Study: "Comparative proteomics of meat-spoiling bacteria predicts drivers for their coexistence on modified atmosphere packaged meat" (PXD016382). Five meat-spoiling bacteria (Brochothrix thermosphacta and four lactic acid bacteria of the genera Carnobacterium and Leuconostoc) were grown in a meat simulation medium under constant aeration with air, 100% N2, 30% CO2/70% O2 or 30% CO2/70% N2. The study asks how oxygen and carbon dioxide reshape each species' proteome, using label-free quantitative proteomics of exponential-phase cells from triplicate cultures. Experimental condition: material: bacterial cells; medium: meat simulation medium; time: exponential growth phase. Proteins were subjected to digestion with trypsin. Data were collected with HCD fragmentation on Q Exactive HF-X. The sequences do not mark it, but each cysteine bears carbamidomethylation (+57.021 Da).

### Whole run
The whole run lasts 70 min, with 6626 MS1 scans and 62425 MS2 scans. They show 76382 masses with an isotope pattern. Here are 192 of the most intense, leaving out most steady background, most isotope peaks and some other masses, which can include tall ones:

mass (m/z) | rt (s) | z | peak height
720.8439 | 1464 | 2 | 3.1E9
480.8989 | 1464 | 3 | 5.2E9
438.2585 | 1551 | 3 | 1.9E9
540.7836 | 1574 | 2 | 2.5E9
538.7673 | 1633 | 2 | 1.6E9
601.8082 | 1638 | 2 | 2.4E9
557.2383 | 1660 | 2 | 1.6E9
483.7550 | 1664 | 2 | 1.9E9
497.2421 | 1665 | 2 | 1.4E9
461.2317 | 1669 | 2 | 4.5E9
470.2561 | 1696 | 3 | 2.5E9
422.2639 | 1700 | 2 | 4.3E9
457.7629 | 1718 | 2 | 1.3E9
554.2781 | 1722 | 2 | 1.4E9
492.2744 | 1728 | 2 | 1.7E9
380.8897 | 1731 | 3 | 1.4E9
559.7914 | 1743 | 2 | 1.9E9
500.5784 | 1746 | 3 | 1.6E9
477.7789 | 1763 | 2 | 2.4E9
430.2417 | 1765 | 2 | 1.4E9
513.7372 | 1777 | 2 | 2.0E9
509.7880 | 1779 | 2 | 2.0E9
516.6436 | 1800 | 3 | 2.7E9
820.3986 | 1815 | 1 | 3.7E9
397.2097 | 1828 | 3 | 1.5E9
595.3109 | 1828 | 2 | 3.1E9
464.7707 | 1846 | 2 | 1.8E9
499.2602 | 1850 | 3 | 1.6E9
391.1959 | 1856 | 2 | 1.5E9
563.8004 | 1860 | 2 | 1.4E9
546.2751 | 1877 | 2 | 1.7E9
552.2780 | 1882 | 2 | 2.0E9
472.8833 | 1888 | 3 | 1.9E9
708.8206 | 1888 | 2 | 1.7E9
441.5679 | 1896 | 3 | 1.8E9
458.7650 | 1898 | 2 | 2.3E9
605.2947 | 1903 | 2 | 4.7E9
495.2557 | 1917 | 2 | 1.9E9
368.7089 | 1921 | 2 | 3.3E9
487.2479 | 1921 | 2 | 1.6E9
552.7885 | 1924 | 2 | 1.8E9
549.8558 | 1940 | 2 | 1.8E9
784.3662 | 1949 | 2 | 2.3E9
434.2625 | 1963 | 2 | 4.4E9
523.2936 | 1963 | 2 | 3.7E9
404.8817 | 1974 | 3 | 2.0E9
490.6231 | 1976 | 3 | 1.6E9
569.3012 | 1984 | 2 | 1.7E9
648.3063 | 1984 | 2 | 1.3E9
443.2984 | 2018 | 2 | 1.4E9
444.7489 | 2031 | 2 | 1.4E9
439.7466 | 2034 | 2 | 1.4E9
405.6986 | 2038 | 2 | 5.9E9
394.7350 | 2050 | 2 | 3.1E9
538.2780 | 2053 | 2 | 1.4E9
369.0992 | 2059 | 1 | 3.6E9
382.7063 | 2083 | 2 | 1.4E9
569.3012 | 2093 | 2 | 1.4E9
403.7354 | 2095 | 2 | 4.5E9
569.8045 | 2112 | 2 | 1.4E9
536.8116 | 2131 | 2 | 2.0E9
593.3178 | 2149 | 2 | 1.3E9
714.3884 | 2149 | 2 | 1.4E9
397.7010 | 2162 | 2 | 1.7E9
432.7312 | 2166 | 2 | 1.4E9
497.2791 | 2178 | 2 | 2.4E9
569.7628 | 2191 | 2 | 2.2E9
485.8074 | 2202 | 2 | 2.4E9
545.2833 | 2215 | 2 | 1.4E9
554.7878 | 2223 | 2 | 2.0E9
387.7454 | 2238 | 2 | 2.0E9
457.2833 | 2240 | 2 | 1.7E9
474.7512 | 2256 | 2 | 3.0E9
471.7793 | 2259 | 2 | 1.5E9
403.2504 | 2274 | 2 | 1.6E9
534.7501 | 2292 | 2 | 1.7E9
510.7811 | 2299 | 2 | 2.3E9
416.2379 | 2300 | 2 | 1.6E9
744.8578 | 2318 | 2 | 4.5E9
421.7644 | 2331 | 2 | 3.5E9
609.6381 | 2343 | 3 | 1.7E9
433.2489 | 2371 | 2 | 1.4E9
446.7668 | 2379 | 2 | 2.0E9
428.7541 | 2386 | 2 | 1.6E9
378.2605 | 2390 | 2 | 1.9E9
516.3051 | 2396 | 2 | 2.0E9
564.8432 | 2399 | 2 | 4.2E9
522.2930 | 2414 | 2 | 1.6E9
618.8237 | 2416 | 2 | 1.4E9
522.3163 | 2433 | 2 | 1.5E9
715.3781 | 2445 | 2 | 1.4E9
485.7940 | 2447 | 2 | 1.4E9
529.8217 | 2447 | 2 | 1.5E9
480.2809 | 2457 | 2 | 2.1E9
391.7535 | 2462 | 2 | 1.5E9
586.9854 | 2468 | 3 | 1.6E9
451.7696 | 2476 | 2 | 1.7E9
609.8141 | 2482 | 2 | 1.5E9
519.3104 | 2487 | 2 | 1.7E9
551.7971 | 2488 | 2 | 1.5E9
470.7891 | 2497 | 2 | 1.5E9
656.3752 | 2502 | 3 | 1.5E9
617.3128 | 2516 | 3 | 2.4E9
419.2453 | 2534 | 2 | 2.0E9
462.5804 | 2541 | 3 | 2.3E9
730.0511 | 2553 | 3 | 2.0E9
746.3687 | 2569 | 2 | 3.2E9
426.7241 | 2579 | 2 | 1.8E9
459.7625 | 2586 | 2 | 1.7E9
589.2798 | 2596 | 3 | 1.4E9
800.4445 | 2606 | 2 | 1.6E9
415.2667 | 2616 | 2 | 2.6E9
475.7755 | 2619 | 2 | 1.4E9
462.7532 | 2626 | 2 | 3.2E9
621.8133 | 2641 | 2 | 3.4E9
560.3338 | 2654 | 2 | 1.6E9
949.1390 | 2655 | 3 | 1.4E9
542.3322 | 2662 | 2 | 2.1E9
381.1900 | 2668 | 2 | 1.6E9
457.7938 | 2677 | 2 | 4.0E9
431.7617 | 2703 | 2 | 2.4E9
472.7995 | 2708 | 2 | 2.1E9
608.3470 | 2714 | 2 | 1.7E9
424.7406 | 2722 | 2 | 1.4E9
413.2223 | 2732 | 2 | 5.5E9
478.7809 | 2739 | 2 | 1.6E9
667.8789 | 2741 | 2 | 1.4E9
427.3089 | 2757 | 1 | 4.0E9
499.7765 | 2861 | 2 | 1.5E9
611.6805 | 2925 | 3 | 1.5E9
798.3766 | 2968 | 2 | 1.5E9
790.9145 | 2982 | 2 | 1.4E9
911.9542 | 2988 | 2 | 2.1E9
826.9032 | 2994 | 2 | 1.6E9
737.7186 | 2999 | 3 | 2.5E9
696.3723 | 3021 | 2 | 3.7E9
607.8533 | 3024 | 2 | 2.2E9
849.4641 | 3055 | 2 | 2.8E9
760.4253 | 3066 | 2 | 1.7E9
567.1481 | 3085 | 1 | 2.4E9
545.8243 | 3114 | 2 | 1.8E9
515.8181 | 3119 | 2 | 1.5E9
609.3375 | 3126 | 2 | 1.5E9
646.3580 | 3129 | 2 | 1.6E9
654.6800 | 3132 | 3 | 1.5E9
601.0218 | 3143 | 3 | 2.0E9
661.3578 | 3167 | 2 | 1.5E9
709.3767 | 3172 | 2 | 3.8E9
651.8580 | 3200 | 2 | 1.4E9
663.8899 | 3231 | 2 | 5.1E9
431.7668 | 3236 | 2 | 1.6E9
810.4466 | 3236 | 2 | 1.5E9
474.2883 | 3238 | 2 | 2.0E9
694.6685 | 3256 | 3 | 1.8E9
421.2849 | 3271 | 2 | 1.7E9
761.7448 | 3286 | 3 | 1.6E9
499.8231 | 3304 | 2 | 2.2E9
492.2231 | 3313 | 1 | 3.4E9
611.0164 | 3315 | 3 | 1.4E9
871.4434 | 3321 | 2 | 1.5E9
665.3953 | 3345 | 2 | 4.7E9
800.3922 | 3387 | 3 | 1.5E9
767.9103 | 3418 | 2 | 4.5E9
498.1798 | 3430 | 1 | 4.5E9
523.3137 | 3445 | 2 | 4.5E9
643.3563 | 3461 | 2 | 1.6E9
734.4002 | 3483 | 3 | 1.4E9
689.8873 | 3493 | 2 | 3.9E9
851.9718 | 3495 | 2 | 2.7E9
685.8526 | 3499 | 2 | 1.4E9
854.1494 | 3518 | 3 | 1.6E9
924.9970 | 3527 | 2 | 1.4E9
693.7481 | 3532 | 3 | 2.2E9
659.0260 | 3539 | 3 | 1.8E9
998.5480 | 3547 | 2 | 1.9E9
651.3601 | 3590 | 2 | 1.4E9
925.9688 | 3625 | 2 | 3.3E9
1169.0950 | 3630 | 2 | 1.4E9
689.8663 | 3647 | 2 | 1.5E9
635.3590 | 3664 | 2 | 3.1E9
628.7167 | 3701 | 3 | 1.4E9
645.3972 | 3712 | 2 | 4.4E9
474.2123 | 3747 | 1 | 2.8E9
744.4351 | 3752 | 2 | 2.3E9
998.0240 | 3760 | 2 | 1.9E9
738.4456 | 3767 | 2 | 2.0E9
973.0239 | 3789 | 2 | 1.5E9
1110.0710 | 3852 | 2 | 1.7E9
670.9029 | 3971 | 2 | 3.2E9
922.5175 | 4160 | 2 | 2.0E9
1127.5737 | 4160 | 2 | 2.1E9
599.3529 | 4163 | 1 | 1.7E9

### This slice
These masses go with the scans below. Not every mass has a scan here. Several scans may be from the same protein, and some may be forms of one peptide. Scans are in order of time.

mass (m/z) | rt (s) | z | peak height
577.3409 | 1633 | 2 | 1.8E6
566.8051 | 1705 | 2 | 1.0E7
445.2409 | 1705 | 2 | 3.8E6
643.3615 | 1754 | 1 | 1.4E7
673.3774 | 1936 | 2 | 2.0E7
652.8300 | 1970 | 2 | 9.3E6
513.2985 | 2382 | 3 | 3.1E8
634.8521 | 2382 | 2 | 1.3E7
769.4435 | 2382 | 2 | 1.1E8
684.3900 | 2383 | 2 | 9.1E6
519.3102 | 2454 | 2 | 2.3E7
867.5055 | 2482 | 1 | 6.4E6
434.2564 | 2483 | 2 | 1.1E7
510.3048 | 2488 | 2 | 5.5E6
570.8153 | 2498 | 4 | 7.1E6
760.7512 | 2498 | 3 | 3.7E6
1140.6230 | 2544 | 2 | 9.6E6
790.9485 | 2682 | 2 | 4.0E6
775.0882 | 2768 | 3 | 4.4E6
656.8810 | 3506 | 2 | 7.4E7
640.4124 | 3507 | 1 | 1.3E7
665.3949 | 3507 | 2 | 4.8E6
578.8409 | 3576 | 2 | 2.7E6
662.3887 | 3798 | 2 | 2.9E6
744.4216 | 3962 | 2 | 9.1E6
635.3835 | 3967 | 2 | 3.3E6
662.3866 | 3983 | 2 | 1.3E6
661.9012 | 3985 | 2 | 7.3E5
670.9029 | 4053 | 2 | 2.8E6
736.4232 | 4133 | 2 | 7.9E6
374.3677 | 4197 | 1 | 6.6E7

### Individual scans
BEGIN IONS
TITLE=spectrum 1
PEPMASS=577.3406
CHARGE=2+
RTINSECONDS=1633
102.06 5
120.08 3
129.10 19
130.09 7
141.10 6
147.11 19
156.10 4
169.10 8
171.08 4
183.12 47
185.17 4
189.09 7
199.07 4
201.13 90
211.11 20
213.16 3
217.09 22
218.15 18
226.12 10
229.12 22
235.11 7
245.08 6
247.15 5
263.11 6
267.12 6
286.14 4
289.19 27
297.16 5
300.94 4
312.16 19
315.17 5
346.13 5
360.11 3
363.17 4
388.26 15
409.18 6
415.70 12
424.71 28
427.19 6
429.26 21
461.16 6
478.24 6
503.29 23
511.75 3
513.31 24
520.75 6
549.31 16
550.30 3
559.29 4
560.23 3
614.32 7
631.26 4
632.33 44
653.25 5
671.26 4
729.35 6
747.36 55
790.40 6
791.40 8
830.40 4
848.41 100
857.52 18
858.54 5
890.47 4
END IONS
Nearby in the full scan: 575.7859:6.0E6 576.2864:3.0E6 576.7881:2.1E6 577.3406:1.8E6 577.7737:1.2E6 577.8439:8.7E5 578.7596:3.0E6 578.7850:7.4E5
What it could be:
1) GAPAPIKEGVSK - 0.45
2) something unlisted - 0.55
Ions assigned:
y10++	513.31
y8++	429.26
y1-H2O	129.10
y1	147.11
y8	857.52
b3	226.12
y1-NH3	130.09
immonium E	102.06
b4	297.16

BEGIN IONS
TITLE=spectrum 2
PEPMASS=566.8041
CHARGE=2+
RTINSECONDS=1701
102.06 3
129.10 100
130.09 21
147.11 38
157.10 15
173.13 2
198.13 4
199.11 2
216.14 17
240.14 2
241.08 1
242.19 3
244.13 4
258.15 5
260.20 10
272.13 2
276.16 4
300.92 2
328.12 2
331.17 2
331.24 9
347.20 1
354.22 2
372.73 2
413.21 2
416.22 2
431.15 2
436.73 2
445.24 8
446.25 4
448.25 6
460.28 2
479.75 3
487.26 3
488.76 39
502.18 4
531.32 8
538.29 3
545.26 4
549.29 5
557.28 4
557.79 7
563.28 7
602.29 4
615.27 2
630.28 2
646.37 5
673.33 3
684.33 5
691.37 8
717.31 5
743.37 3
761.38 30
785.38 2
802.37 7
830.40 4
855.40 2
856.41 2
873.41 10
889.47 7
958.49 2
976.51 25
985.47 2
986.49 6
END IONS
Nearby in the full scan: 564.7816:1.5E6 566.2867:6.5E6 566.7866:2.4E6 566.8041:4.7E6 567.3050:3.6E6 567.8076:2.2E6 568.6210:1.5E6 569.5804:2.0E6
What it could be:
1) GVSKDDAEALK - 0.99
Ions assigned:
a2	129.10
y9++	488.76
y1	147.11
y7	761.38
y9	976.51
y1-NH3	130.09
a3	216.14
b2	157.10
y2	260.20
b9	873.41
y3	331.24
y8++	445.24
y5	531.32
y8	889.47
p-H2O++	557.79
b8	802.37
b10	986.49
b6	602.29
b3	244.13
y10++	538.29
immonium E	102.06
b5	487.26
y9-H2O++	479.75
b7	673.33
y2-H2O	242.19
y7-H2O	743.37
y9-H2O	958.49
y4	460.28
int. AEA	272.13
b9-H2O	855.40
int. SKD	331.17
int. DDAE	431.15
b4-H2O	354.22
y8-NH3++	436.73

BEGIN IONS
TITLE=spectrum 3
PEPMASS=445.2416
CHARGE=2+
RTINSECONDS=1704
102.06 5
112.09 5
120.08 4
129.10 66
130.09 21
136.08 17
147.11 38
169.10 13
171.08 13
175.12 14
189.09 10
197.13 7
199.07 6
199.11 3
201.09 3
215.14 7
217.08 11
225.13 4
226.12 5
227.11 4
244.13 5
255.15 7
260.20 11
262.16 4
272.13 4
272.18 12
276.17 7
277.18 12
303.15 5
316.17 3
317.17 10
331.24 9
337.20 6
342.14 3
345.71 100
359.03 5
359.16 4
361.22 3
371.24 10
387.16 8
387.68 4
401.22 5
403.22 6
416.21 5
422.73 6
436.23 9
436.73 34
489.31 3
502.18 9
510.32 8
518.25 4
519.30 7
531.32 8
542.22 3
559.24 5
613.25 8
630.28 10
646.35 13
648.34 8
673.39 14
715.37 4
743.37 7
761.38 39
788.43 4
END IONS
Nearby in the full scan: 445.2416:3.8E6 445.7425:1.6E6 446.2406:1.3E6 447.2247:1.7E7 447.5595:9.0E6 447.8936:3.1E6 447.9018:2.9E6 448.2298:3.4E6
Compared with scan 2, this peptide measures about 243.12 Da lighter. The two peak together, so the shorter may have broken off the longer in the ion source. Shared peaks include scan 2's y1, y2, y3, y5 and y7. Shifted by that mass: that scan's b5 to 244.13 (b2 here), b6 to 359.16 (b3 here), b8 to 559.24 (b5 here), b9 to 630.28 (b6 here), b10 to 743.37 (b7 here).
What it could be:
1) KDDAEALK - 0.99
Ions assigned:
y1-H2O	129.10
y7	761.38
y1	147.11
p-NH3++	436.73
y1-NH3	130.09
y6	646.35
y2	260.20
b6	630.28
y3	331.24
p-H2O++	436.23
int. DAEA	387.16
y5	531.32
b6-NH3	613.25
b7	743.37
b2	244.13
b2-H2O	226.12
b5	559.24
immonium E	102.06
int. AEA	272.13
a7	715.37
b3	359.16
b2-NH3	227.11
b5-NH3	542.22
b3-NH3	342.14

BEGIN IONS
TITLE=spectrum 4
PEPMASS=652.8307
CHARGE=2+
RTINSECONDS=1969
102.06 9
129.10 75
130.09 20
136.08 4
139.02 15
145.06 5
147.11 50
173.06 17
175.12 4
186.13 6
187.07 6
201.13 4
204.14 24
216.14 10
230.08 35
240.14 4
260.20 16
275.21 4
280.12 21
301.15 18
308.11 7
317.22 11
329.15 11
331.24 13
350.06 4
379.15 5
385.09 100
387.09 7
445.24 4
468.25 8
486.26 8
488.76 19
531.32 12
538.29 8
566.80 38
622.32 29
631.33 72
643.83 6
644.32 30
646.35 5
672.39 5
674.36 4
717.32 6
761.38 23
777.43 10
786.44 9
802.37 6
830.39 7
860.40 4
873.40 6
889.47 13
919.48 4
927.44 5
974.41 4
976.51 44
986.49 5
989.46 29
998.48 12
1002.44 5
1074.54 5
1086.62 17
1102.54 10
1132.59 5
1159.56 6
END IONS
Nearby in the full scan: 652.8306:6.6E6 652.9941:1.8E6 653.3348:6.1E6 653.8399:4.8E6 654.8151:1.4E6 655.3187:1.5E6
Compared with scan 2, this peptide measures about 172.05 Da heavier. The peaks in common include that scan's y3, y5, y7, y8, y8++, y9, y9++ and y10++. Shifted by that mass: that scan's b2 to 329.15 (b3 here), b8 to 974.41 (b9 here).
What it could be:
1) (+43.01)-EGVSKDDAEALK - 0.90
Ions assigned:
y1-H2O	129.10
y1	147.11
y9	976.51
y11++	566.80
b2	230.08
p-NH3++	644.32
y7	761.38
y1-NH3	130.09
y9++	488.76
a3	301.15
b1	173.06
y2	260.20
y3	331.24
y8	889.47
y5	531.32
b3	329.15
int. SK	216.14
immonium E	102.06
y10++	538.29
int. DA	187.07
p-H2O++	643.83
a1	145.06
y6	646.35
y8++	445.24
b9	974.41

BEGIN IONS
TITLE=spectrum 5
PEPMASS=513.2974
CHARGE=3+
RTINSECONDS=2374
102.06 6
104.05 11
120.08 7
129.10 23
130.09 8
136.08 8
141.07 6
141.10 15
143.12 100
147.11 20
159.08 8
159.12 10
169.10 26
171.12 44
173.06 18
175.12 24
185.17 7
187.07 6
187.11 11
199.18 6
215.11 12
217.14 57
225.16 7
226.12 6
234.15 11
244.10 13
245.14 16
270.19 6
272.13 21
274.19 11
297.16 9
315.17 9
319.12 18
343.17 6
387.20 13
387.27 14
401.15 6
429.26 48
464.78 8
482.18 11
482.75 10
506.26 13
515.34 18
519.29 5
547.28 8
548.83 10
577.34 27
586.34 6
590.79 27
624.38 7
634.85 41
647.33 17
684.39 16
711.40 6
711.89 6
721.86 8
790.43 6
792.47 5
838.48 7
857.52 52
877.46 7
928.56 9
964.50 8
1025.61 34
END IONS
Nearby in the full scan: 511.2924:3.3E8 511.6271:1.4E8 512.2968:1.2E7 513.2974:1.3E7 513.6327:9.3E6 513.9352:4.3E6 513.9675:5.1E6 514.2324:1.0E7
What it could be:
1) GLVDGAPAPIKEGVSK - 0.99
Ions assigned:
a2	143.12
y8	857.52
y8++	429.26
b2	171.12
y13++	634.85
y10	1025.61
y12++	577.34
int. AP	169.10
y1-H2O	129.10
int. VDG	272.13
y1	147.11
int. DG	173.06
y14++	684.39
int. AP-CO	141.10
int. DGA	244.10
int. VD	215.11
y2	234.15
y4-NH3++	187.11
y11++	548.83
y9	928.56
int. GAPA	297.16
int. KEG	315.17
y9++	464.78
y1-NH3	130.09
int. EG-CO	159.08
int. PIKEGV	624.38
int. EG	187.07
int. GAP	226.12
b3	270.19
int. VDGA	343.17
immonium E	102.06
y5	519.29
Likely co-fragmented peptide: MIISESSGFAKPDR/3 at m/z 513.27, with y1 175.12, b2 245.14, y3 387.20, y5 586.34, y7 790.43, y8 877.46, y9 964.50

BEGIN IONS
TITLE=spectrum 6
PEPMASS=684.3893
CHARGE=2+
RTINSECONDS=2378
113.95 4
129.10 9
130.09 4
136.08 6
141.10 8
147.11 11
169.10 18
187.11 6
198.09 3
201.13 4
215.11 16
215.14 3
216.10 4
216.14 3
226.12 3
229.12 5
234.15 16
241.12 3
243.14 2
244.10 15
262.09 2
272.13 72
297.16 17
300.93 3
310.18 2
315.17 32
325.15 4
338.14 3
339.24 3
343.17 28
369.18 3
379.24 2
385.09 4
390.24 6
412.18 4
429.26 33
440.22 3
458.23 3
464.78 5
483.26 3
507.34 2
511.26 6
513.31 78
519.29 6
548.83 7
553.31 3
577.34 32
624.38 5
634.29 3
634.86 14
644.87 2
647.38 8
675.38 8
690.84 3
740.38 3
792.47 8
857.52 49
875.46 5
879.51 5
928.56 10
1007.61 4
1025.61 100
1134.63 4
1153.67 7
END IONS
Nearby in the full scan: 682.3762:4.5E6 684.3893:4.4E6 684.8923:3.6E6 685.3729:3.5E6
Compared with scan 5, this peptide measures about 170.11 Da lighter. The two peak together, so the shorter may have broken off the longer in the ion source. The peaks in common include that scan's y8, y8++, y9, y9++, y10, y11++, y12++ and y13++.
What it could be:
1) VDGAPAPIKEGVSK - 0.99
Ions assigned:
y10	1025.61
y10++	513.31
b3	272.13
y8	857.52
y8++	429.26
a4	315.17
y12++	577.34
b4	343.17
int. AP	169.10
int. GAPA	297.16
y2	234.15
b2	215.11
int. DGA	244.10
y13++	634.86
y1	147.11
y9	928.56
y1-H2O	129.10
int. AP-CO	141.10
y6	647.38
p-H2O++	675.38
y12	1153.67
y11++	548.83
y5	519.29
b6	511.26
a2	187.11
y4	390.24
int. PIKEGV	624.38
y9++	464.78
y1-NH3	130.09
b12	1134.63
y10-H2O	1007.61
b4-H2O	325.15
b5	440.22
int. PIK	339.24
a6	483.26
int. GAP	226.12
y2-H2O	216.14
int. PAPIK	507.34
int. PAPI	379.24

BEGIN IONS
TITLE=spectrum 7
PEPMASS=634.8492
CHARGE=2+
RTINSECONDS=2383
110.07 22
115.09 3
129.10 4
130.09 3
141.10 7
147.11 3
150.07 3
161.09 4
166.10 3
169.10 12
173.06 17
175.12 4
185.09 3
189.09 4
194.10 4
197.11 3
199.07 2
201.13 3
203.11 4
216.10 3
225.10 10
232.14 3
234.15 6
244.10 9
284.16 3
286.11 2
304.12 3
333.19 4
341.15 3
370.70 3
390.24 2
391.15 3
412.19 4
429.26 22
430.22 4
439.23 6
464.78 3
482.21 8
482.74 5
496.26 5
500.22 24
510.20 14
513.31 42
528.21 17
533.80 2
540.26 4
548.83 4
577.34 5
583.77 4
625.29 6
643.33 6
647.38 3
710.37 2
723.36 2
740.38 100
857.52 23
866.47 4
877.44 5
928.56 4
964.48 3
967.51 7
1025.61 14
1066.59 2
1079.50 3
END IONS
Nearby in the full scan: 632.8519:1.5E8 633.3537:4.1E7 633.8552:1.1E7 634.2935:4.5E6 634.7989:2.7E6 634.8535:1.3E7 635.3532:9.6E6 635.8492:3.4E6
Against scan 6, this peptide measures about 99.08 Da lighter. The two peak together, so the shorter may have broken off the longer in the ion source. Recurring here: that scan's y8, y8++, y9, y9++, y10, y10++, y11++ and y12++. Moved by the same mass: scan 6's b6 to 412.19 (b5 here).
What it could be:
1) DGAPAPIKEGVSK - 0.90
Ions assigned:
y10++	513.31
y8	857.52
y8++	429.26
b2	173.06
y10	1025.61
b3	244.10
y2	234.15
y12++	577.34
y9	928.56
y1-H2O	129.10
y11++	548.83
b5	412.19
b4	341.15
y9++	464.78
y1	147.11
y6	647.38
y1-NH3	130.09
a3	216.10
y4	390.24

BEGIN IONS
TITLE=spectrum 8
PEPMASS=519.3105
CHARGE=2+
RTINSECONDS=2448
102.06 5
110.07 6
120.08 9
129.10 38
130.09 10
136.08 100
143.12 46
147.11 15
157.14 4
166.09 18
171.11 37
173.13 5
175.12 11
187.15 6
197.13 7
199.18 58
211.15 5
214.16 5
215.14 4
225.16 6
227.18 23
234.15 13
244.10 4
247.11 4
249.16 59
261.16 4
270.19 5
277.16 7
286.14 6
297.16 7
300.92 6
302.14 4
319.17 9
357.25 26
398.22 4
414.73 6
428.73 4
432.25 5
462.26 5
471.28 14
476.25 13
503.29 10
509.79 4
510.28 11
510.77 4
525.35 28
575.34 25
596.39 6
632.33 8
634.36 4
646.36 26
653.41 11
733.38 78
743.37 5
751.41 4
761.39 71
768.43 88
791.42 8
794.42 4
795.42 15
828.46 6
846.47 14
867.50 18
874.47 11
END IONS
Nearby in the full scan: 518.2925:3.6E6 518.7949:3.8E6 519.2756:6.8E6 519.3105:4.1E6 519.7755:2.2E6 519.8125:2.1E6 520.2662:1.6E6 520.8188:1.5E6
Relative to scan 5, the neutral mass is about 500.26 Da lighter. Recurring here: that scan's b2, b3 and y1. Moved by the same mass: that scan's y8 to 357.25 (y3 here), y10 to 525.35 (y5 here).
What it could be:
1) GLVDGAPAPIK - 0.99
Ions assigned:
y8	768.43
a2	143.12
y1-H2O	129.10
b2	171.11
y5	525.35
y3	357.25
y9	867.50
y1	147.11
y7	653.41
y1-NH3	130.09
int. GAPA	297.16
y6	596.39
b3	270.19
y8-NH3	751.41
int. DGA	244.10
Likely co-fragmented peptide: YLDGLTAER/2 at m/z 519.28, with y1 175.12, b2 277.16, y4 476.25, y6 646.36, y7 761.39, y8 874.47

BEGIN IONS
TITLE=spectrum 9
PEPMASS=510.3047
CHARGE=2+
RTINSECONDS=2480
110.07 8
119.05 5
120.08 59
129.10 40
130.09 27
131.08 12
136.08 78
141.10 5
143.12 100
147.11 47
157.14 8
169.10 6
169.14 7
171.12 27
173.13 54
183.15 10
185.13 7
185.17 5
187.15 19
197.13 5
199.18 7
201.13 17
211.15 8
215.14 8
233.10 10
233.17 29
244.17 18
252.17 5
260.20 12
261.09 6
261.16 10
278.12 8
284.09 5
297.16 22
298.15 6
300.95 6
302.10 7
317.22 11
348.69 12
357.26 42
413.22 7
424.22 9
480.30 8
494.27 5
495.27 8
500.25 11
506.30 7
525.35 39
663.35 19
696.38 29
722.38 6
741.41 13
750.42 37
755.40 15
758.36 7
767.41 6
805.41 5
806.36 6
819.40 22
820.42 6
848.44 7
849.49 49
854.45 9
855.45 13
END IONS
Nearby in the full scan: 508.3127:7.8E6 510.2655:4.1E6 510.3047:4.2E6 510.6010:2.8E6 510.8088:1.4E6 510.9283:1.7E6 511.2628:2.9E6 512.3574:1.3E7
Compared with scan 8, the neutral mass is about 18.01 Da lighter. Recurring here: scan 8's b2, y1, y3 and y5. Shifted by that mass: scan 8's y8 to 750.42, y9 to 849.49.
What it could be:
1) GLVD(-18.01)GAPAPIK - 0.85
2) something unlisted - 0.15
Ions assigned:
a2	143.12
y9	849.49
y1	147.11
y3	357.26
y1-H2O	129.10
y5	525.35
y8	750.42
y1-NH3	130.09
b2	171.12
int. GAPA	297.16
b8	663.35
y2	260.20
b5	424.22
b6	495.27
b3-H2O	252.17

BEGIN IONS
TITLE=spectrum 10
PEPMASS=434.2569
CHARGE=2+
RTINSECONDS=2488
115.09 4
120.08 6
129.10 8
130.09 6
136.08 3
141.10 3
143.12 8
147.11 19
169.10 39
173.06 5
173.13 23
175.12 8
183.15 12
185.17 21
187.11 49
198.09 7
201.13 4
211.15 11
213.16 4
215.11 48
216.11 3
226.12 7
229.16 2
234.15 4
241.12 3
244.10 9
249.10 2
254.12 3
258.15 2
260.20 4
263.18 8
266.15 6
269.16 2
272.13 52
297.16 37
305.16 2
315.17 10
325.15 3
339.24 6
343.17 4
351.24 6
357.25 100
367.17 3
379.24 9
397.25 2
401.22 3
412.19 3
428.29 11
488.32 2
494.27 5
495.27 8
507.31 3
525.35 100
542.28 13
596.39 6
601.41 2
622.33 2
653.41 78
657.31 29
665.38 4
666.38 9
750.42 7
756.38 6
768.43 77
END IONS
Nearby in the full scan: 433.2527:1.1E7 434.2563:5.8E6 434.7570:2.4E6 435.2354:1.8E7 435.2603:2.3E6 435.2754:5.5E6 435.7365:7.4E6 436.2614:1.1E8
Compared with scan 8, this peptide measures about 170.11 Da lighter. Recurring here: scan 8's y1, y3, y5, y6, y7 and y8.
What it could be:
1) VDGAPAPIK - 0.99
Ions assigned:
y5	525.35
y3	357.25
y7	653.41
y8	768.43
b3	272.13
a2	187.11
b2	215.11
int. AP	169.10
int. GAPA	297.16
y1	147.11
int. PI-CO	183.15
int. PI	211.15
y4	428.29
a4	315.17
int. DGA	244.10
y1-H2O	129.10
y5++	263.18
int. GAP	226.12
y8-H2O	750.42
y3-H2O	339.24
y6	596.39
int. PAP	266.15
y1-NH3	130.09
int. DG	173.06
b4	343.17
y2	260.20
int. AP-CO	141.10
b4-H2O	325.15
b3-H2O	254.12

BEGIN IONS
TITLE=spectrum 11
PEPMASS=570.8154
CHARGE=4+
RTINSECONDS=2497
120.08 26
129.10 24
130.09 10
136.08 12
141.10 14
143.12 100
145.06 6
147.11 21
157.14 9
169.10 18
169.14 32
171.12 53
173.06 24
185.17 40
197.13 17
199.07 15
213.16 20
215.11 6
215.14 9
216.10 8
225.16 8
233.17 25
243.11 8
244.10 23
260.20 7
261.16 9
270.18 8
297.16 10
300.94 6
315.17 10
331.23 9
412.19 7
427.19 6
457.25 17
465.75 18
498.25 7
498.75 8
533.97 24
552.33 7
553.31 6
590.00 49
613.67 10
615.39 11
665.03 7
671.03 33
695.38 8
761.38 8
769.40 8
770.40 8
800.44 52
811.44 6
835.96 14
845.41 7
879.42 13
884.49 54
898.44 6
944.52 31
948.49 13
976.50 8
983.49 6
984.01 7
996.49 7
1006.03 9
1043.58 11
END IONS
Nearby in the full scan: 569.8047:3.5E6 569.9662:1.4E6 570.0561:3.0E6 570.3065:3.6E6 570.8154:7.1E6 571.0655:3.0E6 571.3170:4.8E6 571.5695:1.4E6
Compared with scan 5, this peptide measures about 742.36 Da heavier. The peaks in common include that scan's b2, b3 and y1. Shifted by that mass, divided by the ion's charge: that scan's y2 to 976.50 (y9 here), y8++ to 800.44 (y15++ here), y9++ to 835.96 (y16++ here), y13++ to 1006.03 (y20++ here).
What it could be:
1) GLVDGAPAPIKEGVSKDDAEALK - 0.99
Ions assigned:
a2	143.12
y17++	884.49
b2	171.12
y15++	800.44
y17+++	590.00
int. LV-CO	185.17
y20+++	671.03
int. DG	173.06
y1-H2O	129.10
y15+++	533.97
int. DGA	244.10
y1	147.11
int. LV	213.16
int. AP	169.10
y16++	835.96
int. AP-CO	141.10
int. KEG	315.17
y8+++	297.16
y18+++	613.67
y1-NH3	130.09
y20++	1006.03
y3	331.23
b3	270.18
y7	761.38
y13++	695.38
y9	976.50
y2	260.20
int. VD	215.11
int. DG-CO	145.06

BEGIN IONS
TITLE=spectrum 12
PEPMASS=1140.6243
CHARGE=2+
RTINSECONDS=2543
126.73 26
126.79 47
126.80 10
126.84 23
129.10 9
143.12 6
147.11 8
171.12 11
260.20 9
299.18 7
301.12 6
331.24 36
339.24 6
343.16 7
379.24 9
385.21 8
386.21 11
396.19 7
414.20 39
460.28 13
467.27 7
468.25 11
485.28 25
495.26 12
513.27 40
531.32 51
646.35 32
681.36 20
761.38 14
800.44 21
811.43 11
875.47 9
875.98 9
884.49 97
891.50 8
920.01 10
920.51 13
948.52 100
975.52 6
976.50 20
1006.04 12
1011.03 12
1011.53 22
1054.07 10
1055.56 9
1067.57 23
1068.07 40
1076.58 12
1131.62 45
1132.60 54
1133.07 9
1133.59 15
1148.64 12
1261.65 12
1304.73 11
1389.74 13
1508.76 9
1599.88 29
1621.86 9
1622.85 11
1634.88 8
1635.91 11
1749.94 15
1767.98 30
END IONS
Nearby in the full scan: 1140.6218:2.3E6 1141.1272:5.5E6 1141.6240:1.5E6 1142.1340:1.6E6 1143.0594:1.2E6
Same neutral mass as scan 11, in a different charge state. Shared peaks include that scan's y1, y2, y3, y7, y9, y15++, y17++ and y20++.
What it could be:
1) GLVDGAPAPIKEGVSKDDAEALK - 0.99
Ions assigned:
y19++	948.52
y17++	884.49
y11	1132.60
y5	531.32
p-H2O++	1131.62
b22++ isotope	1068.07
b6	513.27
y3	331.24
y6	646.35
y17	1767.98
y15	1599.88
a6	485.28
b22++	1067.57
b21++ isotope	1011.53
y15++	800.44
b8	681.36
y9	976.50
b18	1749.94
y7	761.38
y4	460.28
y13	1389.74
y18++ isotope	920.51
b21++	1011.03
b6-H2O	495.26
b12	1148.64
y12	1261.65
y20++	1006.04
b14	1304.73
b2	171.12
y18++	920.01
y17-NH3++	875.98
b18++	875.47
int. PAPI	379.24
y2	260.20
y21++	1055.56
y1-H2O	129.10
b17	1634.88
y1	147.11
b10	891.50
b4	385.21
int. VDGA	343.16
int. PIK	339.24
a2	143.12

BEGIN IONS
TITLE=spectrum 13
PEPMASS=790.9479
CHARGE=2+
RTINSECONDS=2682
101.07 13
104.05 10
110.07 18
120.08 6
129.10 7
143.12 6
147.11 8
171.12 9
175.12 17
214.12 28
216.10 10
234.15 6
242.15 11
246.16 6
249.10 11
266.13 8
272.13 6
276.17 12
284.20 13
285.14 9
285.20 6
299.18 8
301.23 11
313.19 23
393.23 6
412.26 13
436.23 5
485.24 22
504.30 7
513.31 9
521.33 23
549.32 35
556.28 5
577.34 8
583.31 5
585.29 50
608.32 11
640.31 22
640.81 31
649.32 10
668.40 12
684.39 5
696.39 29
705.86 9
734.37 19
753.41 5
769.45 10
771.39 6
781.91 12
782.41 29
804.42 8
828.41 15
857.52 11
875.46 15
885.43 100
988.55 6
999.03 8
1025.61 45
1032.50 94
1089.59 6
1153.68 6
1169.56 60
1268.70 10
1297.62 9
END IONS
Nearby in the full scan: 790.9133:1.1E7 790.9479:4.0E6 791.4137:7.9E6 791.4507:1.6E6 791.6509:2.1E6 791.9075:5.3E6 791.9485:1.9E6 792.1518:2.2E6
Relative to scan 5, the neutral mass is about 43.01 Da heavier. Shared peaks include that scan's y1, y2, y8, y10, y12++ and y14++. Shifted by that mass: that scan's b2 to 214.12, b3 to 313.19.
What it could be:
1) (+43.01)-GLVDGAPAPIKEGVSK - 0.75
2) something unlisted - 0.25
Ions assigned:
y10	1025.61
b2	214.12
b3	313.19
b5	485.24
y8	857.52
y13	1268.70
y10++	513.31
y12++	577.34
y1	147.11
y1-H2O	129.10
y10-H2O++	504.30
a3	285.20
y2	234.15
int. VDG	272.13
y12	1153.68
b6	556.28
y14++	684.39

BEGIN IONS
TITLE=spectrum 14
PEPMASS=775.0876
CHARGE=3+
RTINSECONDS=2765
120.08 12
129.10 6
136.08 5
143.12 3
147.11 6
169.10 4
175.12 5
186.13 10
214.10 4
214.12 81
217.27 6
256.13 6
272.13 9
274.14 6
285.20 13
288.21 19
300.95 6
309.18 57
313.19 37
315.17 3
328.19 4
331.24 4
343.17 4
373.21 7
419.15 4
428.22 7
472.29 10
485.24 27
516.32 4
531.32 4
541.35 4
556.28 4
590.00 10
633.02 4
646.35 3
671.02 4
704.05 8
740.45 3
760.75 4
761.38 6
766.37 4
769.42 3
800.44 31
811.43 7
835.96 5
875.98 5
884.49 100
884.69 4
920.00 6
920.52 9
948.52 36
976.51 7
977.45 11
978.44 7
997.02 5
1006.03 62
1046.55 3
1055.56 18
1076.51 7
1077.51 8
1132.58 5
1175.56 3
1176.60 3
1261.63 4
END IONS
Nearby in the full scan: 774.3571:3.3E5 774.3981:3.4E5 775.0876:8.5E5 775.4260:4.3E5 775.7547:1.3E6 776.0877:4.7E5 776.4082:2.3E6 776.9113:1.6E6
Against scan 12, the neutral mass is about 43.01 Da heavier. The peaks in common include that scan's y7, y9, y15++, y17++, y18++, y19++, y20++ and y21++. Moved by the same mass: that scan's b2 to 214.12, b4 to 428.22, b6 to 556.28.
What it could be:
1) (+43.01)-GLVDGAPAPIKEGVSKDDAEALK - 0.90
Ions assigned:
y17++	884.49
b2	214.12
y20++	1006.03
b3	313.19
y19++	948.52
y15++	800.44
b5	485.24
y21++	1055.56
a3	285.20
a2	186.13
int. VDG	272.13
y21+++	704.05
b4	428.22
y9	976.51
y18++	920.00
y1-H2O	129.10
y1	147.11
y7	761.38
y20-H2O++	997.02
y16++	835.96
y17-NH3++	875.98
y3	331.24
y5	531.32
b6	556.28
int. AP	169.10
y20+++	671.02
int. LVD	328.19
int. VDGA	343.17
int. KEG	315.17
y6	646.35
p-NH3+++	769.42

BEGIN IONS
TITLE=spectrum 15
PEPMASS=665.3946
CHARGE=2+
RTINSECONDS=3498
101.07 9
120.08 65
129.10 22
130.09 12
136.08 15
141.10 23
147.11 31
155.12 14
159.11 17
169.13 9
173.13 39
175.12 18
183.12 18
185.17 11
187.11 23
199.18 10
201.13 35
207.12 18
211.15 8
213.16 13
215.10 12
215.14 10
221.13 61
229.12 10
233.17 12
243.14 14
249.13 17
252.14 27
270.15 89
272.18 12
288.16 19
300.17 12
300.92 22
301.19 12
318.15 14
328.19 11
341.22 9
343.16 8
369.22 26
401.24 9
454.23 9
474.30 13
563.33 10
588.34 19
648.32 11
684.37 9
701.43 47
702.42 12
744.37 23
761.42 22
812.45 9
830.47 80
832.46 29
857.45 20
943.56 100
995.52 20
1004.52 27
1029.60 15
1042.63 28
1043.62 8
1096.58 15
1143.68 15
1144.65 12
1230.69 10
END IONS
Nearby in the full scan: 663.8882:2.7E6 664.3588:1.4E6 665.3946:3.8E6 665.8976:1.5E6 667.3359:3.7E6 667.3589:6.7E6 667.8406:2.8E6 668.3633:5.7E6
What it could be:
1) VSTVLELNDLVK - 0.99
Ions assigned:
y8	943.56
b3-H2O	270.15
y7	830.47
y6	701.43
y1	147.11
y9	1042.63
b4-H2O	369.22
b2	187.11
y1-H2O	129.10
y5	588.34
b3	288.16
a2	159.11
y10	1143.68
y4	474.30
y1-NH3	130.09
y10-H2O++	563.33
int. STVL	401.24
int. LND	343.16
Likely co-fragmented peptide: VDIFLYESFAK/2 at m/z 666.36, with b2 215.10, b3 328.19, y6 744.37, y7 857.45, y8 1004.52

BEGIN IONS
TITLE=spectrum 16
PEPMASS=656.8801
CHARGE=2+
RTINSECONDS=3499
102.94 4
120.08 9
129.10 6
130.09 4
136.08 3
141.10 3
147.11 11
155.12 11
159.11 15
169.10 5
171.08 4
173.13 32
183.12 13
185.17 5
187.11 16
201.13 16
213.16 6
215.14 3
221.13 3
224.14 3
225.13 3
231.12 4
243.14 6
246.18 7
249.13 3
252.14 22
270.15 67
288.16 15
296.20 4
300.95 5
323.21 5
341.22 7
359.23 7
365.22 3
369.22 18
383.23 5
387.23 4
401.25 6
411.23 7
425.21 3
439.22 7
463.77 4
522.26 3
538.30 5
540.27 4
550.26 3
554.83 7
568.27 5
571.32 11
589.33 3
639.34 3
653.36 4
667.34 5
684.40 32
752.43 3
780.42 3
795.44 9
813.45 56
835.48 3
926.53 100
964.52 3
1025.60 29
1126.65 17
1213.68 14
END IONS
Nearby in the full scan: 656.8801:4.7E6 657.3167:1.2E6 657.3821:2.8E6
Relative to scan 15, the neutral mass is about 17.03 Da lighter. Shared peaks include that scan's b2, b3 and y1. Moved by the same mass: scan 15's y5 to 571.32, y6 to 684.40, y7 to 813.45, y8 to 926.53, y9 to 1025.60.
What it could be:
1) VSTVLELN(-17.03)DLVK - 0.70
2) something unlisted - 0.30
Ions assigned:
y8	926.53
b3-H2O	270.15
y7	813.45
int. TV-CO	173.13
y6	684.40
y9	1025.60
b4-H2O	369.22
y10	1126.65
b2	187.11
int. TV	201.13
a2	159.11
b3	288.16
y11	1213.68
int. TV-H2O	183.12
y1	147.11
y5	571.32
y7-H2O	795.44
y10-H2O++	554.83
int. LN(-17.03)DL	439.22
y2	246.18
int. STVL	401.25
int. VL	213.16
y1-H2O	129.10
int. LE	243.14
b2-H2O	169.10
int. VL-CO	185.17
y1-NH3	130.09
b4	387.23
y8++	463.77
int. LE-CO	215.14
int. LE-H2O	225.13
int. N(-17.03)DLV	425.21

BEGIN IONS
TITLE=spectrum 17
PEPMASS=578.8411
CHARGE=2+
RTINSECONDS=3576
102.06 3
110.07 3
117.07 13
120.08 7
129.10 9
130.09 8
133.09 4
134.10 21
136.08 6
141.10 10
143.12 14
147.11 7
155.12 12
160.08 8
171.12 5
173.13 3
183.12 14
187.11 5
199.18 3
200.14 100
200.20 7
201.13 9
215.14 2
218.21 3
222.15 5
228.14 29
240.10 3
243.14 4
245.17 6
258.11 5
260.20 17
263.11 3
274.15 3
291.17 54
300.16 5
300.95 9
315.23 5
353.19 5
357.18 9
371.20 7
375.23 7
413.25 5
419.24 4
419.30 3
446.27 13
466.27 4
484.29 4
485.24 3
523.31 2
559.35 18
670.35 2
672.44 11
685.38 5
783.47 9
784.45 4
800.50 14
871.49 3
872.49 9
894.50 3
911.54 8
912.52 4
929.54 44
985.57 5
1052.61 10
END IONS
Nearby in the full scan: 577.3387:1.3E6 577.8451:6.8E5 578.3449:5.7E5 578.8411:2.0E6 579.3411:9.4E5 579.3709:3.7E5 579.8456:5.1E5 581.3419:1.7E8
What it could be:
1) NIEQIIADLK - 0.99
Ions assigned:
a2	200.14
y8	929.54
b2	228.14
y5	559.35
y2	260.20
y7	800.50
y4	446.27
y6	672.44
b3	357.18
y1-H2O	129.10
y7-NH3	783.47
y8-H2O	911.54
y1-NH3	130.09
int. IEQ	371.20
y1	147.11
y3	375.23
int. EQ	258.11
int. IEQ-H2O	353.19
int. IAD	300.16
int. IIAD	413.25
y8-NH3	912.52
int. IE	243.14
int. EQ-H2O	240.10
immonium E	102.06
b4	485.24
int. IE-CO	215.14

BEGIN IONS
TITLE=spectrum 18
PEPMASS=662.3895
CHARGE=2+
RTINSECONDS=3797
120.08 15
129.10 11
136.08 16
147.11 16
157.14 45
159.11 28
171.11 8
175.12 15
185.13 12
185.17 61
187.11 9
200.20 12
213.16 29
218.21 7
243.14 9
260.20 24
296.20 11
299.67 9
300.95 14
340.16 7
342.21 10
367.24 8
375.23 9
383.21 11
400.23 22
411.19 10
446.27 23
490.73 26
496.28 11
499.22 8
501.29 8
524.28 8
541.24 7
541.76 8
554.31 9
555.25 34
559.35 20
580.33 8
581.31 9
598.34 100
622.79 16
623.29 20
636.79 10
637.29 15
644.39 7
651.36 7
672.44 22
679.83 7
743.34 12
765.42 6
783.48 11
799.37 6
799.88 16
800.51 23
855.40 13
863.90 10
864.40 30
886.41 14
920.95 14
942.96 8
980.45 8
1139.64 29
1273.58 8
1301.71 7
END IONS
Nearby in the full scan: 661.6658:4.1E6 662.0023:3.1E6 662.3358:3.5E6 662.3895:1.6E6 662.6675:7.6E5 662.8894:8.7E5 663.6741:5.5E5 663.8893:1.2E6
Compared with scan 17, the neutral mass is about 167.10 Da heavier. Shared peaks include that scan's y1, y2, y3, y4, y5 and y6. Moved by the same mass: scan 17's b3 to 524.28 (b5 here).
What it could be:
1) ALN(-17.03)IEQIIADLK - 0.70
2) something unlisted - 0.30
Ions assigned:
a2	157.14
y10	1139.64
y2	260.20
y4	446.27
y6	672.44
y5	559.35
y1	147.11
b2	185.13
a5	496.28
y1-H2O	129.10
y3	375.23
b5	524.28
int. N(-17.03)IE	340.16
b7	765.42

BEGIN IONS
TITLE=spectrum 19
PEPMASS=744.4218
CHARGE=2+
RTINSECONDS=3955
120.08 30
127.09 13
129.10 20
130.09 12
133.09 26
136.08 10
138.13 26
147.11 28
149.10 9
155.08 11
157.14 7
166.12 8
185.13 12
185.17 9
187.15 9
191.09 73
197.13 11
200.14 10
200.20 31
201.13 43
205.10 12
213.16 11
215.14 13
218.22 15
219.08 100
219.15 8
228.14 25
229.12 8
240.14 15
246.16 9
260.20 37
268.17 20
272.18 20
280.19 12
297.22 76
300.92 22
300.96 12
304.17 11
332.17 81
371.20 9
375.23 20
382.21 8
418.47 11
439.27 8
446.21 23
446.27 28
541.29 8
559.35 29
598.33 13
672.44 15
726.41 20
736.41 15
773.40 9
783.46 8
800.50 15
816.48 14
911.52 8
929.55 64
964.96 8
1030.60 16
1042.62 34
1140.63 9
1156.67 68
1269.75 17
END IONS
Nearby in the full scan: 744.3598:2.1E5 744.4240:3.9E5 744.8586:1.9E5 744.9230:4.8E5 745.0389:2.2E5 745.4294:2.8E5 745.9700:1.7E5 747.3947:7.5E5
Relative to scan 17, this peptide measures about 331.16 Da heavier. The peaks in common include that scan's y1, y2, y3, y4, y5, y6, y7 and y8.
What it could be:
1) M(+15.99)ALNIEQIIADLK - 0.99
Ions assigned:
b2	219.08
b3	332.17
a2	191.09
y10	1156.67
y8	929.55
int. DL-CO	201.13
y2	260.20
y9	1042.62
y5	559.35
y1	147.11
y4	446.27
int. LN	228.14
b4	446.21
b3-CH4SO	268.17
y3	375.23
y1-H2O	129.10
y11	1269.75
y7	800.50
y6	672.44
y1-NH3	130.09
int. AL	185.13
b2-CH4SO	155.08
a3	304.17
int. LN-CO	200.14
int. IEQ	371.20
int. DL	229.12
b4-CH4SO	382.21
y8-H2O	911.52
b5-H2O	541.29
int. AL-CO	157.14

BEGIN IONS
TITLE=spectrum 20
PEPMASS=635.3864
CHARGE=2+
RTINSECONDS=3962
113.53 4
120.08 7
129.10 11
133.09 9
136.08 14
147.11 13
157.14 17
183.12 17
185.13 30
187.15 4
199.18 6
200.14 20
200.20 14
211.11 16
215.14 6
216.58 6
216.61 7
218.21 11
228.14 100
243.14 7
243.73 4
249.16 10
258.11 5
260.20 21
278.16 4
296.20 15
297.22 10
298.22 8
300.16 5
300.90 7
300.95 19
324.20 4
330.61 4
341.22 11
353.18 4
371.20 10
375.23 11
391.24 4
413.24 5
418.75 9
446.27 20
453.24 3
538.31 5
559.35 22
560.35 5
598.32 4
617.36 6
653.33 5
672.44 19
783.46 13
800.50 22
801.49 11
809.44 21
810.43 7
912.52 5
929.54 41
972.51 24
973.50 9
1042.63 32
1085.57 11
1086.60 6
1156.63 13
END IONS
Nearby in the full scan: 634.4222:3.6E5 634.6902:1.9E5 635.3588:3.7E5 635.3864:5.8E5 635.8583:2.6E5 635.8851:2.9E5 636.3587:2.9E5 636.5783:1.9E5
Relative to scan 17, the neutral mass is about 113.09 Da heavier. The peaks in common include that scan's y1, y2, y3, y4, y5, y6, y7 and y8. Shifted by that mass: scan 17's b2 to 341.22 (b3 here), b4 to 598.32 (b5 here).
What it could be:
1) LNIEQIIADLK - 0.99
Ions assigned:
b2	228.14
y8	929.54
y9	1042.63
int. IA	185.13
y7	800.50
y5	559.35
y2	260.20
y4	446.27
a2	200.14
y6	672.44
int. IA-CO	157.14
b2-NH3	211.11
y1	147.11
y7-NH3	783.46
y1-H2O	129.10
y3	375.23
b3	341.22
int. IEQ	371.20
int. IIA	298.22
int. IE	243.14
int. IE-CO	215.14
int. EQ	258.11
int. IAD	300.16
int. IIAD	413.24
y8-NH3	912.52
b3-NH3	324.20
b5	598.32
int. IEQ-H2O	353.18
b4-NH3	453.24

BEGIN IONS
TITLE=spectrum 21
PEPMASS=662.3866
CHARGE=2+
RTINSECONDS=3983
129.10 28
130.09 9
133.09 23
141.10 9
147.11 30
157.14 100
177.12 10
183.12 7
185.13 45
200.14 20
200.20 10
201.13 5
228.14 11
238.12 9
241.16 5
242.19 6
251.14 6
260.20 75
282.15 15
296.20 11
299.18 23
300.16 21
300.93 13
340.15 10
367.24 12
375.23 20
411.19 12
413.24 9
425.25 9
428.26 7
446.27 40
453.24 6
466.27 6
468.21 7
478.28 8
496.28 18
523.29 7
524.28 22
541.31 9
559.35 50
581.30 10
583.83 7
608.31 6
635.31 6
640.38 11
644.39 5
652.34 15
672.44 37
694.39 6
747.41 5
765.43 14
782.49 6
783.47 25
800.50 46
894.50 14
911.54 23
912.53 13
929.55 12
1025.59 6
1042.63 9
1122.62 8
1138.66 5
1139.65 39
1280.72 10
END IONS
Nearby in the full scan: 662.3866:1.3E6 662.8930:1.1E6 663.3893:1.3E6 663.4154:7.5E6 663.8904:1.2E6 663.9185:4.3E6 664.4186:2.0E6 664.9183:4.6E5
Compared with scan 20, this peptide measures about 54.00 Da heavier. Shared peaks include that scan's y2, y3, y4, y5, y6, y7, y8 and y9.
What it could be:
1) ALN(-17.03)IEQIIADLK - 0.60
2) something unlisted - 0.40
Ions assigned:
a2	157.14
y2	260.20
y5	559.35
y7	800.50
b2	185.13
y4	446.27
y10	1139.65
y6	672.44
y1	147.11
y1-H2O	129.10
y7-NH3	783.47
y8-H2O	911.54
b5	524.28
int. IAD	300.16
y3	375.23
a5	496.28
b3	282.15
b6	652.34
b7	765.43
y8	929.55
int. N(-17.03)IE	340.15
y9	1042.63
y1-NH3	130.09
int. IIAD	413.24
y10-NH3	1122.62
int. N(-17.03)IEQ	468.21
y7-H2O	782.49
b6-NH3	635.31
int. LN(-17.03)IE	453.24
y9-NH3	1025.59
y2-H2O	242.19
b7-H2O	747.41

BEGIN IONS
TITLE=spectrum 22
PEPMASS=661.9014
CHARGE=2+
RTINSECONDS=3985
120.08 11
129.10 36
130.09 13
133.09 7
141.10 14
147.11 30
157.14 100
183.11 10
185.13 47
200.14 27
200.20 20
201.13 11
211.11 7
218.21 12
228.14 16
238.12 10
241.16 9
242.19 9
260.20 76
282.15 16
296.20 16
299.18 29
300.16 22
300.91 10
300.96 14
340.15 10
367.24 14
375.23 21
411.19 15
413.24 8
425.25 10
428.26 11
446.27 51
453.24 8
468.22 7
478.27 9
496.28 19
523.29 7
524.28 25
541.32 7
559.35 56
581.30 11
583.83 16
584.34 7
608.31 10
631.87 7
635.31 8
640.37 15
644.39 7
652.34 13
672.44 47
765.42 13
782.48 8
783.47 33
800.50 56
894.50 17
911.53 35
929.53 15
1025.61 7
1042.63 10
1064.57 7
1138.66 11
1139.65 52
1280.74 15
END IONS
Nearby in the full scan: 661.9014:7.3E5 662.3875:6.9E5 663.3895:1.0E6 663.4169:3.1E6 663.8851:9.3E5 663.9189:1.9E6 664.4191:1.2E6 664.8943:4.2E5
Compared with scan 20, this peptide measures about 53.03 Da heavier. Shared peaks include scan 20's y1, y2, y3, y4, y5, y6 and y7.
What it could be:
1) ALNIE(-18.01)QIIADLK - 0.90
Ions assigned:
a2	157.14
y2	260.20
y5	559.35
y7	800.50
y4	446.27
b2	185.13
y6	672.44
y1-H2O	129.10
y8	911.53
y7-NH3	783.47
y1	147.11
b3	299.18
int. LN-CO	200.14
int. IAD	300.16
y3	375.23
y8-NH3	894.50
b3-NH3	282.15
int. LN	228.14
y1-NH3	130.09
y10	1138.66
y4-H2O	428.26
y2-H2O	242.19
int. IIAD	413.24
b5	523.29

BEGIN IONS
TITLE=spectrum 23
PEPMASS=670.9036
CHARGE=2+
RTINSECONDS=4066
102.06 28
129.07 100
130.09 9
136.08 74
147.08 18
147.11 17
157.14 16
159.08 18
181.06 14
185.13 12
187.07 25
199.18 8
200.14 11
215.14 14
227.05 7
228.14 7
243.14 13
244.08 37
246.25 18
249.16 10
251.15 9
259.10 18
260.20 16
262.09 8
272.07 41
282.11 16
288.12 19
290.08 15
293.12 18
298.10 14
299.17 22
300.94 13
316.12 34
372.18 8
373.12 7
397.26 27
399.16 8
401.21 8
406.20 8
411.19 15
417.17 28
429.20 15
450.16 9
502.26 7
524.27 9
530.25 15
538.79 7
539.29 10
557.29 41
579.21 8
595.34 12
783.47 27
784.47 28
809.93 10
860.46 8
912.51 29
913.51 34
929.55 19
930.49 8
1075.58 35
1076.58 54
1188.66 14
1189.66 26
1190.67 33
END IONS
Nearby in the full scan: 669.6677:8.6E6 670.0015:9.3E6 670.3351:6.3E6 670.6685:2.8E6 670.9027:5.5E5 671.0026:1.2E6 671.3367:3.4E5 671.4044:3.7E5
Relative to scan 22, this peptide measures about 18.00 Da heavier. The peaks in common include that scan's b2, b3, y1 and y2. Moved by the same mass: scan 22's y8 to 929.55.
What it could be:
1) ALNIEQIIADLK - 0.90
Ions assigned:
y8-NH3	912.51
immonium E	102.06
y7-NH3	783.47
b3	299.17
y8	929.55
y1	147.11
y2	260.20
a2	157.14
b2	185.13
y1-NH3	130.09

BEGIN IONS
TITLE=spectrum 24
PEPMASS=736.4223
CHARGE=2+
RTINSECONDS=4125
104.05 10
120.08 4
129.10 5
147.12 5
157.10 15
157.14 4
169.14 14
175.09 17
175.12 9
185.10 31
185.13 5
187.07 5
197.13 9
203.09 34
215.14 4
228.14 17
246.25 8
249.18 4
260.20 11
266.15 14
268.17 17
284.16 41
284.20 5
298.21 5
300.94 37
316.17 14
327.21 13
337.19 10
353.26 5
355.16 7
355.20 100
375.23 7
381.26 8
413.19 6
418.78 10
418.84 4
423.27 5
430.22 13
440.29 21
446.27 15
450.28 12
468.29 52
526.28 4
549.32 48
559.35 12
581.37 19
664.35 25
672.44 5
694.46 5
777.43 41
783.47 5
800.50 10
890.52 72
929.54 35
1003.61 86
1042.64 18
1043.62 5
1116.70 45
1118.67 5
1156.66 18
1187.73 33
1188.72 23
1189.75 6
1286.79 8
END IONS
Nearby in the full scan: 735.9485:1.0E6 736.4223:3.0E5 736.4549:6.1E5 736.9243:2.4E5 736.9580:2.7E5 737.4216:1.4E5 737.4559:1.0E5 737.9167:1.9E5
Compared with scan 19, this peptide measures about 16.00 Da lighter. Recurring here: scan 19's y3, y4, y5, y6, y7, y8, y9 and y10. Shifted by that mass: scan 19's b2 to 203.09, b3 to 316.17, b4 to 430.22.
What it could be:
1) MALNIEQIIADLK - 0.99
Ions assigned:
y8	929.54
b2	203.09
y10	1156.66
y9	1042.64
a2	175.09
y4	446.27
b3	316.17
b4	430.22
y5	559.35
y2	260.20
y7	800.50
immonium M	104.05
y3	375.23
b4-NH3	413.19
y1	147.12
y7-NH3	783.47
y6	672.44
y1-H2O	129.10
Likely co-fragmented peptide: SPVAIIILDGFGLR/2 at m/z 735.95, with y1 175.12, b2 185.10, b3 284.16, b4 355.20, b5 468.29, y5 549.32, b6 581.37, y6 664.35, b7 694.46, y7 777.43, y8 890.52, y9 1003.61, y10 1116.70, y11 1187.73, y12 1286.79

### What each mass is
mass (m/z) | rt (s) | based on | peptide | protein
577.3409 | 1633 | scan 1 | GAPAPIKEGVSK (only a guess) | rplL, if the peptide is right
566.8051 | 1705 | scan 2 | GVSKDDAEALK | rplL
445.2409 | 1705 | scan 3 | KDDAEALK | rplL
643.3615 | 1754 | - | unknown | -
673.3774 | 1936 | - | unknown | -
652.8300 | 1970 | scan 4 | (+43.01)-EGVSKDDAEALK | rplL
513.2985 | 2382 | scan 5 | GLVDGAPAPIKEGVSK | rplL
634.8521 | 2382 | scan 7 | DGAPAPIKEGVSK | rplL
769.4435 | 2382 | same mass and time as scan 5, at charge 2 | GLVDGAPAPIKEGVSK | rplL
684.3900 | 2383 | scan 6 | VDGAPAPIKEGVSK | rplL
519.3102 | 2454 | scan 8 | GLVDGAPAPIK | rplL
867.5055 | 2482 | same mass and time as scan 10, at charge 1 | VDGAPAPIK | rplL
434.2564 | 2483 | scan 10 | VDGAPAPIK | rplL
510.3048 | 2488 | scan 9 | GLVD(-18.01)GAPAPIK | rplL
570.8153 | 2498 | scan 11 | GLVDGAPAPIKEGVSKDDAEALK | rplL
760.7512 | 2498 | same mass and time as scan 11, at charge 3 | GLVDGAPAPIKEGVSKDDAEALK | rplL
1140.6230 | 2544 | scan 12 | GLVDGAPAPIKEGVSKDDAEALK | rplL
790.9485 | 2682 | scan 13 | (+43.01)-GLVDGAPAPIKEGVSK (uncertain) | rplL, if the peptide is right
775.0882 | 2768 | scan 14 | (+43.01)-GLVDGAPAPIKEGVSKDDAEALK | rplL
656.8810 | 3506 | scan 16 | VSTVLELN(-17.03)DLVK (uncertain) | rplL, if the peptide is right
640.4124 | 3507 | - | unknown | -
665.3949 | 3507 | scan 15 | VSTVLELNDLVK | rplL
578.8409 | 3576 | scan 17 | NIEQIIADLK | rplL
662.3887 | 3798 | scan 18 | ALN(-17.03)IEQIIADLK (uncertain) | rplL, if the peptide is right
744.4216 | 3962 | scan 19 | M(+15.99)ALNIEQIIADLK | rplL
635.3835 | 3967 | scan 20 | LNIEQIIADLK | rplL
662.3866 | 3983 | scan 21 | ALN(-17.03)IEQIIADLK (uncertain) | rplL, if the peptide is right
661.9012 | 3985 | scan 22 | ALNIE(-18.01)QIIADLK | rplL
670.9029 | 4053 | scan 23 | ALNIEQIIADLK | rplL
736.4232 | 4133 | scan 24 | MALNIEQIIADLK | rplL
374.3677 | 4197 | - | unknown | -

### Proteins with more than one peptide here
- Scans 2, 3, 4, 5, 6, 7, 8, 9, 10, 11, 12, 14, 15, 17, 19, 20, 22, 23 and 24: 14 peptides of Large ribosomal subunit protein bL12 (rplL, A0AAW9K7U4). These scans cover residues 1-25 and 86-108 of its 121 residues. Scans 1, 13, 16, 18 and 21 may belong here too.